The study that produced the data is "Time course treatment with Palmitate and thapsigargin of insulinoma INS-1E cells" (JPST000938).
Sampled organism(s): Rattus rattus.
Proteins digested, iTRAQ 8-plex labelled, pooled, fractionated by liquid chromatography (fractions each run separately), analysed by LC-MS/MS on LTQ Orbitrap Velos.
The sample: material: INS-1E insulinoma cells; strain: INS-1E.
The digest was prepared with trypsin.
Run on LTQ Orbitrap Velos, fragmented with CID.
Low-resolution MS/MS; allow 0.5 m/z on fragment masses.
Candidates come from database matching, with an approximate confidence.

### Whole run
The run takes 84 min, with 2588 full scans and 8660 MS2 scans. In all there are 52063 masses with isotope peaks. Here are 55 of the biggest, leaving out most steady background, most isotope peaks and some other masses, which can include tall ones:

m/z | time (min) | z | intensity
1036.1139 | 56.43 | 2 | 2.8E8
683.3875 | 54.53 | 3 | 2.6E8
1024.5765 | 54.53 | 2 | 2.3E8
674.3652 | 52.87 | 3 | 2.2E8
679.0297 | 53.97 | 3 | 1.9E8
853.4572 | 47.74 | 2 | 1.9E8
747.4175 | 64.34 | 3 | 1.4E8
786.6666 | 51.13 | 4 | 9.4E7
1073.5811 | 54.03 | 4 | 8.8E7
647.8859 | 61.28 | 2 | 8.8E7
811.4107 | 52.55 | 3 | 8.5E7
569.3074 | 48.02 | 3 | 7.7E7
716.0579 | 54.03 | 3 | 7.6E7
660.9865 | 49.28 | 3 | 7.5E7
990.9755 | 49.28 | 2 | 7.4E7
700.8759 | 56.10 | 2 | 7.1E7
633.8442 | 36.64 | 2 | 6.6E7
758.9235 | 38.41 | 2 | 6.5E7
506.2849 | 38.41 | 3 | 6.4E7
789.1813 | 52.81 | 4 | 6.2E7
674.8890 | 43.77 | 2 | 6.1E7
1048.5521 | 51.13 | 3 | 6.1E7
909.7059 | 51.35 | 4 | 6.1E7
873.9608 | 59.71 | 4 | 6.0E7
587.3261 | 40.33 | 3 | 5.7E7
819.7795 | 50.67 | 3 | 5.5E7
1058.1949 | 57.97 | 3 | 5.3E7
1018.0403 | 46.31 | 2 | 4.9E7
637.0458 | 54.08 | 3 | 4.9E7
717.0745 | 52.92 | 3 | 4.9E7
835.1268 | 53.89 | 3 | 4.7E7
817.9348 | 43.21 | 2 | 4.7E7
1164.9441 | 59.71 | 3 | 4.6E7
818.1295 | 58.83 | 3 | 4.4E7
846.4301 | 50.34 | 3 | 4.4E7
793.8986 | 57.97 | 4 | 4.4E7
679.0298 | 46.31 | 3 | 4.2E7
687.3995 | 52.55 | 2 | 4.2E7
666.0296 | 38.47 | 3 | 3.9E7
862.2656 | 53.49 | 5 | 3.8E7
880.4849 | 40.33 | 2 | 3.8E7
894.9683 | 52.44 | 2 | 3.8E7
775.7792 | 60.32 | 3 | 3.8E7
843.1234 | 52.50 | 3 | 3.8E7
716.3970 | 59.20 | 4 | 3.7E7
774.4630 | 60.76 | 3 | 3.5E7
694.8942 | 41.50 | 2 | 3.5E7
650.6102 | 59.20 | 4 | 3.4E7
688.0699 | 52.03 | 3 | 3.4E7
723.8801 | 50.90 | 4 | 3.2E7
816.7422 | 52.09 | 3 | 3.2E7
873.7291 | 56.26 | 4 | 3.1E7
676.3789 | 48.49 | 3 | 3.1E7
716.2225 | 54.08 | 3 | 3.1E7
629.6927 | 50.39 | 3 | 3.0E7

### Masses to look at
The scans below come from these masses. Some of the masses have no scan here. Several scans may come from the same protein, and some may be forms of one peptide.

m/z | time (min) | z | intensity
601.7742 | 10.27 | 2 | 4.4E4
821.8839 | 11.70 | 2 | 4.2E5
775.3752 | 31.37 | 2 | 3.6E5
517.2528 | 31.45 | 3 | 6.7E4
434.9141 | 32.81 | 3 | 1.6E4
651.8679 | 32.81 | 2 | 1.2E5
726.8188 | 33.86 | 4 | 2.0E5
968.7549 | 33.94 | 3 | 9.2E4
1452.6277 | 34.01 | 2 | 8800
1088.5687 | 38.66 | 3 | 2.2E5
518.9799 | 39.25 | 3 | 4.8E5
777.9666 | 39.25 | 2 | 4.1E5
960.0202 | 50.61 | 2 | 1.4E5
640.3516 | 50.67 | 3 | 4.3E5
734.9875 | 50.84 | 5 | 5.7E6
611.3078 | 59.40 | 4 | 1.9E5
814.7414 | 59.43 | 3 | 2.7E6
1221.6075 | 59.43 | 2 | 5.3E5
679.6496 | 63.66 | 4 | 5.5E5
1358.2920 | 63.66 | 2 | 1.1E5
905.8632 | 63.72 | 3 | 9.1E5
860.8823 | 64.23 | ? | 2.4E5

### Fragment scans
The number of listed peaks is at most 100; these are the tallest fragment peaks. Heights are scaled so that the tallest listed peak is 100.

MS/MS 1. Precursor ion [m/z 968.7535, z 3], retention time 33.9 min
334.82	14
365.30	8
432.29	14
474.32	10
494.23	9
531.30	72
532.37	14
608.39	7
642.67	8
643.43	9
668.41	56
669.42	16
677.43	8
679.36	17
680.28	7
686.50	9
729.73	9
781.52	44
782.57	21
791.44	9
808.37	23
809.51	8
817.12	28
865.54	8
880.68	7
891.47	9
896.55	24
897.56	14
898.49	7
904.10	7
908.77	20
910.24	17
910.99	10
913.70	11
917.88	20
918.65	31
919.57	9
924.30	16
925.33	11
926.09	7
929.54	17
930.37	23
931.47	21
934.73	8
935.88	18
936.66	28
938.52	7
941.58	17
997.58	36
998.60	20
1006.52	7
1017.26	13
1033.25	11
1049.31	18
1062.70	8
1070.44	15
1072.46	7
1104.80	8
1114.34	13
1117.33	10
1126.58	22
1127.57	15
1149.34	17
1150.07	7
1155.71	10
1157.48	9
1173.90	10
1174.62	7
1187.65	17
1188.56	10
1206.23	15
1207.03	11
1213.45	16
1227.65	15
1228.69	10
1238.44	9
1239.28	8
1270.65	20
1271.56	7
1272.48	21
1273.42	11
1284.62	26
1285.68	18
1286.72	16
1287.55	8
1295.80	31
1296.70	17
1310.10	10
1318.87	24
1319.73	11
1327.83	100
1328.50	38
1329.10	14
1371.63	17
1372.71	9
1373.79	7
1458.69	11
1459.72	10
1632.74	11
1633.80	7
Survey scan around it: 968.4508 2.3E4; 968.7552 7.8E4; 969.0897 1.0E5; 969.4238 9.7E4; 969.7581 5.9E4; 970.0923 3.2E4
Peak identities: 474.32 y4 | 531.30 y5 | 668.41 y6 | 334.82 y6++ | 781.52 y7 | 896.55 y8 | 997.58 y9 | 1126.58 y10 | 1227.65 y11 | 1284.62 y12 | 1371.63 y13 | 686.50 y13++ | 1458.69 y14 | 1632.74 y16 | 817.12 y16++ | 917.88 y18++ | 1049.31 y20++ | 1149.34 y22++ | 1206.23 y23++ | 1270.65 y24++ | 1327.83 y25++ | 365.30 b3 | 494.23 b4 | 608.39 b5 | 679.36 b6 | 808.37 b7 | 1070.44 b9 | 1157.48 b10 | 1272.48 b11 | 1062.70 b20++ | 1187.65 b22++ | 865.54 y17-H2O++ | 938.52 b8-NH3 | 532.37 y5 M+1 | 669.42 y6 M+1 | 782.57 y7 M+1 | 809.51 b7 M+1 | 897.56 y8 M+1 | 998.60 y9 M+1 | 1127.57 y10 M+1 | 1228.69 y11 M+1 | 1273.42 b11 M+1 | 1285.68 y12 M+1 | 1372.71 y13 M+1 | 1459.72 y14 M+1 | 1633.80 y16 M+1
Sequences that fit:
  LHNENAEM[Oxidation]DSDSSSSGTETDLHGSLRV (secure, 99%)
Source protein: Ubiquitin-conjugating enzyme E2 Z (Ube2z, Q3B7D1, Rattus norvegicus)

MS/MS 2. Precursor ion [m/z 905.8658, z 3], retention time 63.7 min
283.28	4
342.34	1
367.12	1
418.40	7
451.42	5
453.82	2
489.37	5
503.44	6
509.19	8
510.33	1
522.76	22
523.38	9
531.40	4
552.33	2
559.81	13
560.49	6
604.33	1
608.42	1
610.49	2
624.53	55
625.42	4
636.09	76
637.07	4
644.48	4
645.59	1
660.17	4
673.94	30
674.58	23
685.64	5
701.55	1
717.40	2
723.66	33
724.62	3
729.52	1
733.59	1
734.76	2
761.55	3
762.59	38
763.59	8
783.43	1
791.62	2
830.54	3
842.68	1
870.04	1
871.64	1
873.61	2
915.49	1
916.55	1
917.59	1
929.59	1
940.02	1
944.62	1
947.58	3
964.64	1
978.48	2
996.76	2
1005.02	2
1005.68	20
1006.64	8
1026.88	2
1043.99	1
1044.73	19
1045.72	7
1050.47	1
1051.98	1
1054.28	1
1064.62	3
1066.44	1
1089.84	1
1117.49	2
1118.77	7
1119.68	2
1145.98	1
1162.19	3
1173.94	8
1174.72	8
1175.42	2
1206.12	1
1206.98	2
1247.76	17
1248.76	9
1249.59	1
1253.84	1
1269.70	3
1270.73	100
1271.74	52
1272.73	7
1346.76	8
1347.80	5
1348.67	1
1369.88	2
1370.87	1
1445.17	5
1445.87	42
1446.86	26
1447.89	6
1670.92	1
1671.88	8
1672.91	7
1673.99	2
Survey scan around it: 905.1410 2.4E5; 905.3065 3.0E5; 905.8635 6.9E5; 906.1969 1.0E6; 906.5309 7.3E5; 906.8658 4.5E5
Peak identities: 451.42 y1 | 552.33 y2 | 762.59 y4 | 947.58 y6 | 1044.73 y7 | 522.76 y7++ | 1270.73 y9 | 636.09 y9++ | 1369.88 y10 | 685.64 y10++ | 418.40 b1 | 531.40 b2 | 644.48 b3 | 1005.68 b6 | 1118.77 b7 | 559.81 b7++ | 1247.76 b8 | 624.53 b8++ | 1346.76 b9 | 673.94 b9++ | 1445.87 b10 | 723.66 b10++ | 1671.88 b12 | 645.59 b3 M+1 | 763.59 y4 M+1 | 1006.64 b6 M+1 | 1045.72 y7 M+1 | 1119.68 b7 M+1 | 1248.76 b8 M+1 | 1271.74 y9 M+1 | 1347.80 b9 M+1 | 1370.87 y10 M+1 | 1446.86 b10 M+1 | 1672.91 b12 M+1
Sequences that fit:
  [iTRAQ8plex]-ILIM[Oxidation]DVIEVVPEPGQPLTK[iTRAQ8plex] (secure, 99%)
Source protein: Cleavage and polyadenylation specific factor 1 (Cpsf1, A0A0G2JYV2, Rattus norvegicus)

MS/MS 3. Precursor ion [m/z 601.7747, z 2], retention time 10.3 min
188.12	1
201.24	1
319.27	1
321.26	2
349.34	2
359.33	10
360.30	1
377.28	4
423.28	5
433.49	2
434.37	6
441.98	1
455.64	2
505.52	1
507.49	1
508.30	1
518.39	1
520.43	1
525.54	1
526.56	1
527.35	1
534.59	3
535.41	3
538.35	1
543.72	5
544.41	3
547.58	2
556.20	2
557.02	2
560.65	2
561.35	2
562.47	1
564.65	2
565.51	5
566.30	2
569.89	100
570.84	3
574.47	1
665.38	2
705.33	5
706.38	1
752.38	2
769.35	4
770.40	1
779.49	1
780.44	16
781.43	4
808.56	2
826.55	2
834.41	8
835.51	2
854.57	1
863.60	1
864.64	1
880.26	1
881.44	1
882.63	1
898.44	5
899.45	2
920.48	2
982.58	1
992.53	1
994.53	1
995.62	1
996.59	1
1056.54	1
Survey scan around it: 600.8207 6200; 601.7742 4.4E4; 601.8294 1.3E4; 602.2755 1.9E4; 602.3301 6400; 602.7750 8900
Peak identities: 423.28 y3 | 769.35 y6 | 434.37 b1 | 780.44 b4 | 770.40 y6 M+1 | 781.43 b4 M+1
Sequences that fit:
  [iTRAQ8plex]-EC[Carbamidomethyl]ADM[Oxidation]TR (probable, 85%)
Source protein: Transcription elongation factor A like 5 (Tceal5, M0RDJ7, Rattus norvegicus)

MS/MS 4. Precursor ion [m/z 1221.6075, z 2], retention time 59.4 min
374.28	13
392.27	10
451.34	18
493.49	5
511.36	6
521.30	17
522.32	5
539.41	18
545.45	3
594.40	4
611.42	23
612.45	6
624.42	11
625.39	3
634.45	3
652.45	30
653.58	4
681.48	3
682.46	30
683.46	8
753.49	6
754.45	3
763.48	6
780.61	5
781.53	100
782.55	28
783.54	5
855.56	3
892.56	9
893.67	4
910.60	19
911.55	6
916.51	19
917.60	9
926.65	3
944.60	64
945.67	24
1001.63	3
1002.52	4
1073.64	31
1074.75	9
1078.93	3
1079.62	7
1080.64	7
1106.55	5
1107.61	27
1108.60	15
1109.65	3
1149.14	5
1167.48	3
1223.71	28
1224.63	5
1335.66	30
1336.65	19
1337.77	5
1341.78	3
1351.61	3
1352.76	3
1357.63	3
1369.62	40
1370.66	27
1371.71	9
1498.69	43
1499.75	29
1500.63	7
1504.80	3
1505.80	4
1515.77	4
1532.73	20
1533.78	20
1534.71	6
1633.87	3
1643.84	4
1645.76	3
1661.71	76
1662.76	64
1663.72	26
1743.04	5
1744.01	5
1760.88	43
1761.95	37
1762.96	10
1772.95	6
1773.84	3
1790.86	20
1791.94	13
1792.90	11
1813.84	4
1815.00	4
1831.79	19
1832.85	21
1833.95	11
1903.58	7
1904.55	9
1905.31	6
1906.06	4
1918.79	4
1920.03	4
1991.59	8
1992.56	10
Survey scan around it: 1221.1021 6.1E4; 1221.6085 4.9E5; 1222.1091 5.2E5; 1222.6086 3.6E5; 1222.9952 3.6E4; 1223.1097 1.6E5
Peak identities: 451.34 y1 | 611.42 y2 | 682.46 y3 | 781.53 y4 | 910.60 y5 | 1073.64 y6 | 1335.66 y8 | 1498.69 y9 | 1790.86 y11 | 392.27 b1 | 539.41 b2 | 652.45 b3 | 944.60 b5 | 1107.61 b6 | 1369.62 b8 | 1532.73 b9 | 1760.88 b11 | 1831.79 b12 | 594.40 y2-NH3 | 892.56 y5-H2O | 1772.95 y11-H2O | 521.30 b2-H2O | 634.45 b3-H2O | 926.65 b5-H2O | 1351.61 b8-H2O | 1515.77 b9-NH3 | 1813.84 b12-H2O | 511.36 a2 | 624.42 a3 | 753.49 a4 | 916.51 a5 | 1079.62 a6 | 1341.78 a8 | 1504.80 a9 | 1633.87 a10 | 1661.71 y10 or b10 | 612.45 y2 M+1 | 653.58 b3 M+1 | 683.46 y3 M+1 | 782.55 y4 M+1 | 893.67 y5-H2O M+1 | 911.55 y5 M+1 | 945.67 b5 M+1 | 1074.75 y6 M+1 | 1108.60 b6 M+1 | 1336.65 y8 M+1 | 1370.66 b8 M+1 | 1499.75 y9 M+1 | 1533.78 b9 M+1 | 1761.95 b11 M+1 | 1791.94 y11 M+1 | 1815.00 b12-H2O M+1 | 1832.85 b12 M+1
Sequences that fit:
  [iTRAQ8plex]-SFLEYYDFYEVAC[Carbamidomethyl]K[iTRAQ8plex] (secure, 99%)
Source protein: Ubiquitin-conjugating enzyme E2 Z (Ube2z, Q3B7D1, Rattus norvegicus)

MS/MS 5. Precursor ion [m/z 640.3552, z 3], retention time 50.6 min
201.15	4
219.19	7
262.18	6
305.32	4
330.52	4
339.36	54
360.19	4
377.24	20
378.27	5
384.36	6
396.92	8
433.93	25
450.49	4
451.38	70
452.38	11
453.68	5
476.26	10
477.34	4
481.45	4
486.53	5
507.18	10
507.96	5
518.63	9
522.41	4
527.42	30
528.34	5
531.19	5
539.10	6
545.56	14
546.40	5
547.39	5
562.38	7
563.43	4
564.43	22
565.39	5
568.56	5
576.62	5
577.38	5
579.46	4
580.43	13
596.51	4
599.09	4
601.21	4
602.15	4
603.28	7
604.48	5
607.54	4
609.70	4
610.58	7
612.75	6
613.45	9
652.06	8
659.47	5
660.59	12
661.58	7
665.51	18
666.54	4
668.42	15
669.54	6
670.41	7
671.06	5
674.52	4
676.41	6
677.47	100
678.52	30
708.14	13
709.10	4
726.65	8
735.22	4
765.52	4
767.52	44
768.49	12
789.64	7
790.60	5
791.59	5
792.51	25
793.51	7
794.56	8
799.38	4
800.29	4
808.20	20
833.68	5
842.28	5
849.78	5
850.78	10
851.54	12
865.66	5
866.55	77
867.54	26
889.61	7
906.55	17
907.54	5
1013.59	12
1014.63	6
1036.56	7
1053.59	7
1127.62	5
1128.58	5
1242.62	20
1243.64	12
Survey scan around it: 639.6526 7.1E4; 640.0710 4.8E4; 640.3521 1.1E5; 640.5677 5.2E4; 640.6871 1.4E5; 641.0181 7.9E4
Peak identities: 451.38 y1 | 580.43 y2 | 677.47 y3 | 339.36 y3++ | 792.51 y4 | 906.55 y5 | 1053.59 y6 | 527.42 y6++ | 668.42 b3 | 767.52 b4 | 866.55 b5 | 433.93 b5++ | 1013.59 b6 | 507.18 b6++ | 1127.62 b7 | 564.43 b7++ | 1242.62 b8 | 670.41 b9++ | 562.38 y2-H2O | 659.47 y3-H2O | 452.38 y1 M+1 | 669.54 b3 M+1 | 678.52 y3 M+1 | 768.49 b4 M+1 | 793.51 y4 M+1 | 867.54 b5 M+1 | 907.54 y5 M+1 | 1014.63 b6 M+1 | 1128.58 b7 M+1 | 1243.64 b8 M+1
Sequences that fit:
  [iTRAQ8plex]-SFEVVFNDPEK[iTRAQ8plex] (probable, 90%)
Source protein: Thioredoxin-interacting protein (Txnip, Q5M7W1, Rattus norvegicus)

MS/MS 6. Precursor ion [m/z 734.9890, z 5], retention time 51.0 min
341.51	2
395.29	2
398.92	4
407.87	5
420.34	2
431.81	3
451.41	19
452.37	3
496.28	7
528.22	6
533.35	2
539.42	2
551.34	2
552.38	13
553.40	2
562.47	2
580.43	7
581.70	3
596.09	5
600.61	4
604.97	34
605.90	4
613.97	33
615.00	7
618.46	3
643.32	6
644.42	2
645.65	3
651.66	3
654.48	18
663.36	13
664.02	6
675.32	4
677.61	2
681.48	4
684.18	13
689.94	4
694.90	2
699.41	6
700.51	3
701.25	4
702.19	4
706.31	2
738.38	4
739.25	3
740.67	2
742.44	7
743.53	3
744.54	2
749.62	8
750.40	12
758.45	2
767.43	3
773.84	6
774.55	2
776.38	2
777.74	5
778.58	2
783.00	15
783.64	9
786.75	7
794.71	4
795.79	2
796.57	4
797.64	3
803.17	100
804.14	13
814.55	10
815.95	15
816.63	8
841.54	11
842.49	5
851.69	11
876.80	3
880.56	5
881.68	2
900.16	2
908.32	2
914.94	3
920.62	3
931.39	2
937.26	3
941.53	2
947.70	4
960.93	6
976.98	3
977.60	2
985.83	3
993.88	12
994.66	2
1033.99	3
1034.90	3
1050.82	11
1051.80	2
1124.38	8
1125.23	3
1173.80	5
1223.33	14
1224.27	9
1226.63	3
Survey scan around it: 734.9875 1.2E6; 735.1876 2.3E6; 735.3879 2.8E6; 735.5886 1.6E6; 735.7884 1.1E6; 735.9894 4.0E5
Peak identities: no assignments
Sequences that fit: not identified

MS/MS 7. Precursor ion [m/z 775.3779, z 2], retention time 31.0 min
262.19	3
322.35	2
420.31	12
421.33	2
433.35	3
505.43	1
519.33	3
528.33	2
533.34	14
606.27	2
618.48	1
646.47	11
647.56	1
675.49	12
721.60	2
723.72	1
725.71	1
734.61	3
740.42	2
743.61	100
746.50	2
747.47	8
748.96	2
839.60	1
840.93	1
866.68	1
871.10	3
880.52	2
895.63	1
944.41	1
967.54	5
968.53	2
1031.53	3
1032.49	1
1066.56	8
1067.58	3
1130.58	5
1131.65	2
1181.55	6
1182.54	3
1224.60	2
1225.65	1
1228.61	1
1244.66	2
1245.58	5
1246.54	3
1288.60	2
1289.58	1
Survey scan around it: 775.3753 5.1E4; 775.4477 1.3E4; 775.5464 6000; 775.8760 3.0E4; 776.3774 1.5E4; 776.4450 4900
Peak identities: 262.19 y2 | 740.42 y6 | 1031.53 y9 | 1130.58 y10 | 420.31 b1 | 519.33 b2 | 606.27 b3 | 646.47 b4-NH3 | 421.33 b1 M+1 | 647.56 b4-NH3 M+1 | 1032.49 y9 M+1
Sequences that fit:
  [iTRAQ8plex]-DVSGM[Oxidation]FTTESR (probable, 90%)
Source protein: Cleavage and polyadenylation specific factor 1 (Cpsf1, A0A0G2JYV2, Rattus norvegicus)

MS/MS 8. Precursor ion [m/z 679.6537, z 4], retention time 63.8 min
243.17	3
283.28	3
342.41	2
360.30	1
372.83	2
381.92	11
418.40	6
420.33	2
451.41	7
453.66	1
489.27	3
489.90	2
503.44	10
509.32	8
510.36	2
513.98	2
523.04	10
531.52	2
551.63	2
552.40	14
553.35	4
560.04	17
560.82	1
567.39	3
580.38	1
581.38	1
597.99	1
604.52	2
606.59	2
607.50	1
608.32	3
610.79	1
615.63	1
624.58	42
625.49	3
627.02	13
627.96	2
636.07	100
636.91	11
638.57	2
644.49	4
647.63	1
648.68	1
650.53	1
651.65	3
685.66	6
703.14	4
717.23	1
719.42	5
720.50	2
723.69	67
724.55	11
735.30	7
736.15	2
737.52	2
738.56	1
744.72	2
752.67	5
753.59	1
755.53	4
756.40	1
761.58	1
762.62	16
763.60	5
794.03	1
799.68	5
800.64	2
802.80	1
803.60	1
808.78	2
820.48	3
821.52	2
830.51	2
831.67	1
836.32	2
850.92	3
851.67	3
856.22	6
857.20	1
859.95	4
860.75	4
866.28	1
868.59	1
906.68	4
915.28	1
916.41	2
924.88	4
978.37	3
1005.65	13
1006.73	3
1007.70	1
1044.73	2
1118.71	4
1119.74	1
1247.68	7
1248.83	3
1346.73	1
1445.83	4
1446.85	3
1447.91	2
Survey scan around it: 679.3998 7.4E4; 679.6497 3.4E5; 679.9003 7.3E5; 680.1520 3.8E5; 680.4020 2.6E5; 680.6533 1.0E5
The same neutral mass as scan 2, at another charge and at about the same time. Shared peaks include scan 2's b10++, y1, y2, y4, y7, y7++, y9++ and y10++.
Peak identities: 451.41 y1 | 552.40 y2 | 762.62 y4 | 381.92 y4++ | 1044.73 y7 | 523.04 y7++ | 636.07 y9++ | 685.66 y10++ | 799.68 y12++ | 856.22 y13++ | 418.40 b1 | 644.49 b3 | 906.68 b5 | 1005.65 b6 | 1118.71 b7 | 560.04 b7++ | 1247.68 b8 | 624.58 b8++ | 1445.83 b10 | 723.69 b10++ | 627.02 y9-H2O++ | 503.44 a2 | 553.35 y2 M+1 | 1006.73 b6 M+1 | 1119.74 b7 M+1 | 1248.83 b8 M+1 | 1446.85 b10 M+1
Sequences that fit:
  [iTRAQ8plex]-ILIM[Oxidation]DVIEVVPEPGQPLTK[iTRAQ8plex] (probable, 90%)
Source protein: Cleavage and polyadenylation specific factor 1 (Cpsf1, A0A0G2JYV2, Rattus norvegicus)

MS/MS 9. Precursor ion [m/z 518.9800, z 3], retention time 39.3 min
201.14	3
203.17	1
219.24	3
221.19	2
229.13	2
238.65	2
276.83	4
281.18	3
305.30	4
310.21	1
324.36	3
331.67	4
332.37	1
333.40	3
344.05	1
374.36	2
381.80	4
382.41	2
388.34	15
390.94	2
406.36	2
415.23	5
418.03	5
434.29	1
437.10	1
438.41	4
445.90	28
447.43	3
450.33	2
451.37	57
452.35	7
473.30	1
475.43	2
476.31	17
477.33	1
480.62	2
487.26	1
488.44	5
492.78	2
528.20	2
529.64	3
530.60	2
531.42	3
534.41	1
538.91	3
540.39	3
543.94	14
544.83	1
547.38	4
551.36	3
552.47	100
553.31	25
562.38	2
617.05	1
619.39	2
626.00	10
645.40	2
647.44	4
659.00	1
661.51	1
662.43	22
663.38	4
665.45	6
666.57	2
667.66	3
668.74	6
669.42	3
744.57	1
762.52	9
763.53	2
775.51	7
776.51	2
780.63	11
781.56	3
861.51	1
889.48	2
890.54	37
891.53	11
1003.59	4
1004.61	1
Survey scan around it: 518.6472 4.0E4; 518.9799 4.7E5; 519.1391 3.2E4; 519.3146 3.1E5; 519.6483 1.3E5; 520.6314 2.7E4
Peak identities: 276.83 y2++ | 665.45 y3 | 333.40 y3++ | 780.63 y4 | 447.43 y5++ | 662.43 b3 | 775.51 b4 | 388.34 b4++ | 890.54 b5 | 445.90 b5++ | 1003.59 b6 | 647.44 y3-H2O | 762.52 y4-H2O | 531.42 b2-H2O | 552.47 y2 or y7++ | 663.38 b3 M+1 | 666.57 y3 M+1 | 776.51 b4 M+1 | 781.56 y4 M+1 | 891.53 b5 M+1 | 1004.61 b6 M+1
Sequences that fit:
  [iTRAQ8plex]-M[Oxidation]PLLDIK[iTRAQ8plex]T (probable, 90%)
Source protein: Small integral membrane protein 29 (Smim29, A0A0G2K1X2, Rattus norvegicus)

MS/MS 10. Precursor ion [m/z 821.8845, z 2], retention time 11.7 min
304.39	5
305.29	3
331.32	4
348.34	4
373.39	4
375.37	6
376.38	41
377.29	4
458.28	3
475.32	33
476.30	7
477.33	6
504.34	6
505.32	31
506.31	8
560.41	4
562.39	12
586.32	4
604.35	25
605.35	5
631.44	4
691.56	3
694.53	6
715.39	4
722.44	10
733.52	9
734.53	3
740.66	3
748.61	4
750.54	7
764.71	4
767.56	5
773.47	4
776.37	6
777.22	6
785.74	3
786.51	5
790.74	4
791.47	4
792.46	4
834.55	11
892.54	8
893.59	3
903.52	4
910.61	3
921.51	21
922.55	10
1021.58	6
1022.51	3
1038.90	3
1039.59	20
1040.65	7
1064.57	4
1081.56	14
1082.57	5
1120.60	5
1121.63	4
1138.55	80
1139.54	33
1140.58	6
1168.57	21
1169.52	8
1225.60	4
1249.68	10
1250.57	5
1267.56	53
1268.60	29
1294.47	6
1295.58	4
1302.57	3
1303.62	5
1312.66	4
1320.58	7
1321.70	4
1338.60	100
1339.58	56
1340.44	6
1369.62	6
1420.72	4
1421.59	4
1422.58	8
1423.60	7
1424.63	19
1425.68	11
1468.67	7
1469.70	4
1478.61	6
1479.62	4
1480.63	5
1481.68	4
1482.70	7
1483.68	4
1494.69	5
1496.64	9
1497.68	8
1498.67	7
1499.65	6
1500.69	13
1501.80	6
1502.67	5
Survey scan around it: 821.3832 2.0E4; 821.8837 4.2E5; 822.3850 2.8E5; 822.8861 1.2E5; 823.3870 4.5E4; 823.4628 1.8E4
Peak identities: 331.32 y3 | 475.32 y5 | 604.35 y6 | 733.52 y7 | 834.55 y8 | 921.51 y9 | 1081.56 y10 | 1138.55 y11 | 1267.56 y12 | 376.38 b1 | 505.32 b2 | 562.39 b3 | 722.44 b4 | 910.61 b6 | 1039.59 b7 | 1168.57 b8 | 1225.60 b9 | 1312.66 b10 | 1369.62 b11 | 1468.67 b12 | 458.28 y5-NH3 | 586.32 y6-H2O | 715.39 y7-H2O | 903.52 y9-H2O | 1064.57 y10-NH3 | 1120.60 y11-H2O | 1249.68 y12-H2O | 791.47 b5-H2O | 892.54 b6-H2O | 1021.58 b7-H2O | 348.34 a1 | 377.29 b1 M+1 | 476.30 y5 M+1 | 506.31 b2 M+1 | 605.35 y6 M+1 | 734.53 y7 M+1 | 893.59 b6-H2O M+1 | 922.55 y9 M+1 | 1022.51 b7-H2O M+1 | 1040.65 b7 M+1 | 1082.57 y10 M+1 | 1121.63 y11-H2O M+1 | 1139.54 y11 M+1 | 1169.52 b8 M+1 | 1268.60 y12 M+1 | 1469.70 b12 M+1
Sequences that fit:
  [iTRAQ8plex]-AEGC[Carbamidomethyl]STEEGSGVR (secure, 99%)
Source protein: Cleavage and polyadenylation specific factor 1 (Cpsf1, A0A0G2JYV2, Rattus norvegicus)

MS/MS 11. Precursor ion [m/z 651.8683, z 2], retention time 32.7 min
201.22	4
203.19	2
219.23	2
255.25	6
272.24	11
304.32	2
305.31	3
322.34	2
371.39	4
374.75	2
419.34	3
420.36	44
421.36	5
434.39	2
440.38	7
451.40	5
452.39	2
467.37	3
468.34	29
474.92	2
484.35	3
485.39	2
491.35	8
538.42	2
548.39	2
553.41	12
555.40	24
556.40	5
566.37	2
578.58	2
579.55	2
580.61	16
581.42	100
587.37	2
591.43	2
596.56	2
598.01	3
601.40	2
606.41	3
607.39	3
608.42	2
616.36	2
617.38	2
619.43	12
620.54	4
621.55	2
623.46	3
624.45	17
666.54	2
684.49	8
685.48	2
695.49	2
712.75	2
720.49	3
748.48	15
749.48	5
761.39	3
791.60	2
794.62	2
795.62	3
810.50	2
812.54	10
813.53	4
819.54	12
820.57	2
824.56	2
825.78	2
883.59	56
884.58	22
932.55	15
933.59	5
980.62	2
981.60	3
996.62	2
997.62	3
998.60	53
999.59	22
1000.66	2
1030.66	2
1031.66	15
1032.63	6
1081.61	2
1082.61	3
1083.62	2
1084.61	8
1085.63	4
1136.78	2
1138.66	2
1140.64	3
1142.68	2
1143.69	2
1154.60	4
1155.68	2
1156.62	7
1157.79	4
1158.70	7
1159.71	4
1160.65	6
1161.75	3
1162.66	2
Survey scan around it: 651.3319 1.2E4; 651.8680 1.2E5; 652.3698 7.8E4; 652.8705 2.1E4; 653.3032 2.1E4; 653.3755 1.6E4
Peak identities: 272.24 y2 | 371.39 y3 | 484.35 y4 | 555.40 y5 | 684.49 y6 | 812.54 y7 | 883.59 y8 | 420.36 b1 | 491.35 b2 | 619.43 b3 | 748.48 b4 | 819.54 b5 | 932.55 b6 | 1031.66 b7 | 255.25 y2-NH3 | 467.37 y4-NH3 | 666.54 y6-H2O | 720.49 a4 | 421.36 b1 M+1 | 556.40 y5 M+1 | 620.54 b3 M+1 | 685.48 y6 M+1 | 749.48 b4 M+1 | 813.53 y7 M+1 | 820.57 b5 M+1 | 884.58 y8 M+1 | 933.59 b6 M+1 | 1032.63 b7 M+1
Sequences that fit:
  [iTRAQ8plex]-DAQEALVPR (secure, 99%)
Source protein: Transcription elongation factor A like 5 (Tceal5, M0RDJ7, Rattus norvegicus)

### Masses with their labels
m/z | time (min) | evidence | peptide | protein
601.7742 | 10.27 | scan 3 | [iTRAQ8plex]-EC[Carbamidomethyl]ADM[Oxidation]TR | Tceal5
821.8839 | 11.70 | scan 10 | [iTRAQ8plex]-AEGC[Carbamidomethyl]STEEGSGVR | Cpsf1
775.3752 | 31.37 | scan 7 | [iTRAQ8plex]-DVSGM[Oxidation]FTTESR | Cpsf1
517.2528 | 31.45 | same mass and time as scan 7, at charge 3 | [iTRAQ8plex]-DVSGM[Oxidation]FTTESR | Cpsf1
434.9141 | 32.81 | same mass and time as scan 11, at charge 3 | [iTRAQ8plex]-DAQEALVPR | Tceal5
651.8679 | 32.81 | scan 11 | [iTRAQ8plex]-DAQEALVPR | Tceal5
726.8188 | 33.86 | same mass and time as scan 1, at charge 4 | LHNENAEM[Oxidation]DSDSSSSGTETDLHGSLRV | Ube2z
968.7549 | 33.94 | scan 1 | LHNENAEM[Oxidation]DSDSSSSGTETDLHGSLRV | Ube2z
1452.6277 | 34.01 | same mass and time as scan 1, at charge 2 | LHNENAEM[Oxidation]DSDSSSSGTETDLHGSLRV | Ube2z
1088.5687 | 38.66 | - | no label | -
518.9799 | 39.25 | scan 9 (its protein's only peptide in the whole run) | [iTRAQ8plex]-M[Oxidation]PLLDIK[iTRAQ8plex]T | Smim29 (rests on one peptide)
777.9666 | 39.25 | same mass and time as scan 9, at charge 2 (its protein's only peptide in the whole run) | [iTRAQ8plex]-M[Oxidation]PLLDIK[iTRAQ8plex]T | Smim29 (rests on one peptide)
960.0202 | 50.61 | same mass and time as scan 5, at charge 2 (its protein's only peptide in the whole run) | [iTRAQ8plex]-SFEVVFNDPEK[iTRAQ8plex] | Txnip (rests on one peptide)
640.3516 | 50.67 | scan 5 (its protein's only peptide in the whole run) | [iTRAQ8plex]-SFEVVFNDPEK[iTRAQ8plex] | Txnip (rests on one peptide)
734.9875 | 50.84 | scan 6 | no label | -
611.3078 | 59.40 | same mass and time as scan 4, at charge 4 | [iTRAQ8plex]-SFLEYYDFYEVAC[Carbamidomethyl]K[iTRAQ8plex] | Ube2z
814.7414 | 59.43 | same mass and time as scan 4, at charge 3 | [iTRAQ8plex]-SFLEYYDFYEVAC[Carbamidomethyl]K[iTRAQ8plex] | Ube2z
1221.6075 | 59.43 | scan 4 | [iTRAQ8plex]-SFLEYYDFYEVAC[Carbamidomethyl]K[iTRAQ8plex] | Ube2z
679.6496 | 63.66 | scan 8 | [iTRAQ8plex]-ILIM[Oxidation]DVIEVVPEPGQPLTK[iTRAQ8plex] | Cpsf1
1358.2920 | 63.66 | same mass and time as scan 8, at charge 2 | [iTRAQ8plex]-ILIM[Oxidation]DVIEVVPEPGQPLTK[iTRAQ8plex] | Cpsf1
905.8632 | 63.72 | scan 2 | [iTRAQ8plex]-ILIM[Oxidation]DVIEVVPEPGQPLTK[iTRAQ8plex] | Cpsf1
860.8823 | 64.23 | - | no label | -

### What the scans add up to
- Scans 1 and 4: 2 peptides of Ubiquitin-conjugating enzyme E2 Z (Ube2z, Q3B7D1, Rattus norvegicus). These scans cover residues 276-289 and 330-356 of its 356 residues.
- Scans 2, 7, 8 and 10: 3 peptides of Cleavage and polyadenylation specific factor 1 (Cpsf1, A0A0G2JYV2, Rattus norvegicus). These scans cover residues 699-709, 909-921 and 1135-1153 of its 1484 residues.
- Scans 3 and 11: 2 peptides of Transcription elongation factor A like 5 (Tceal5, M0RDJ7, Rattus norvegicus). These scans cover residues 176-182 and 202-210 of its 235 residues.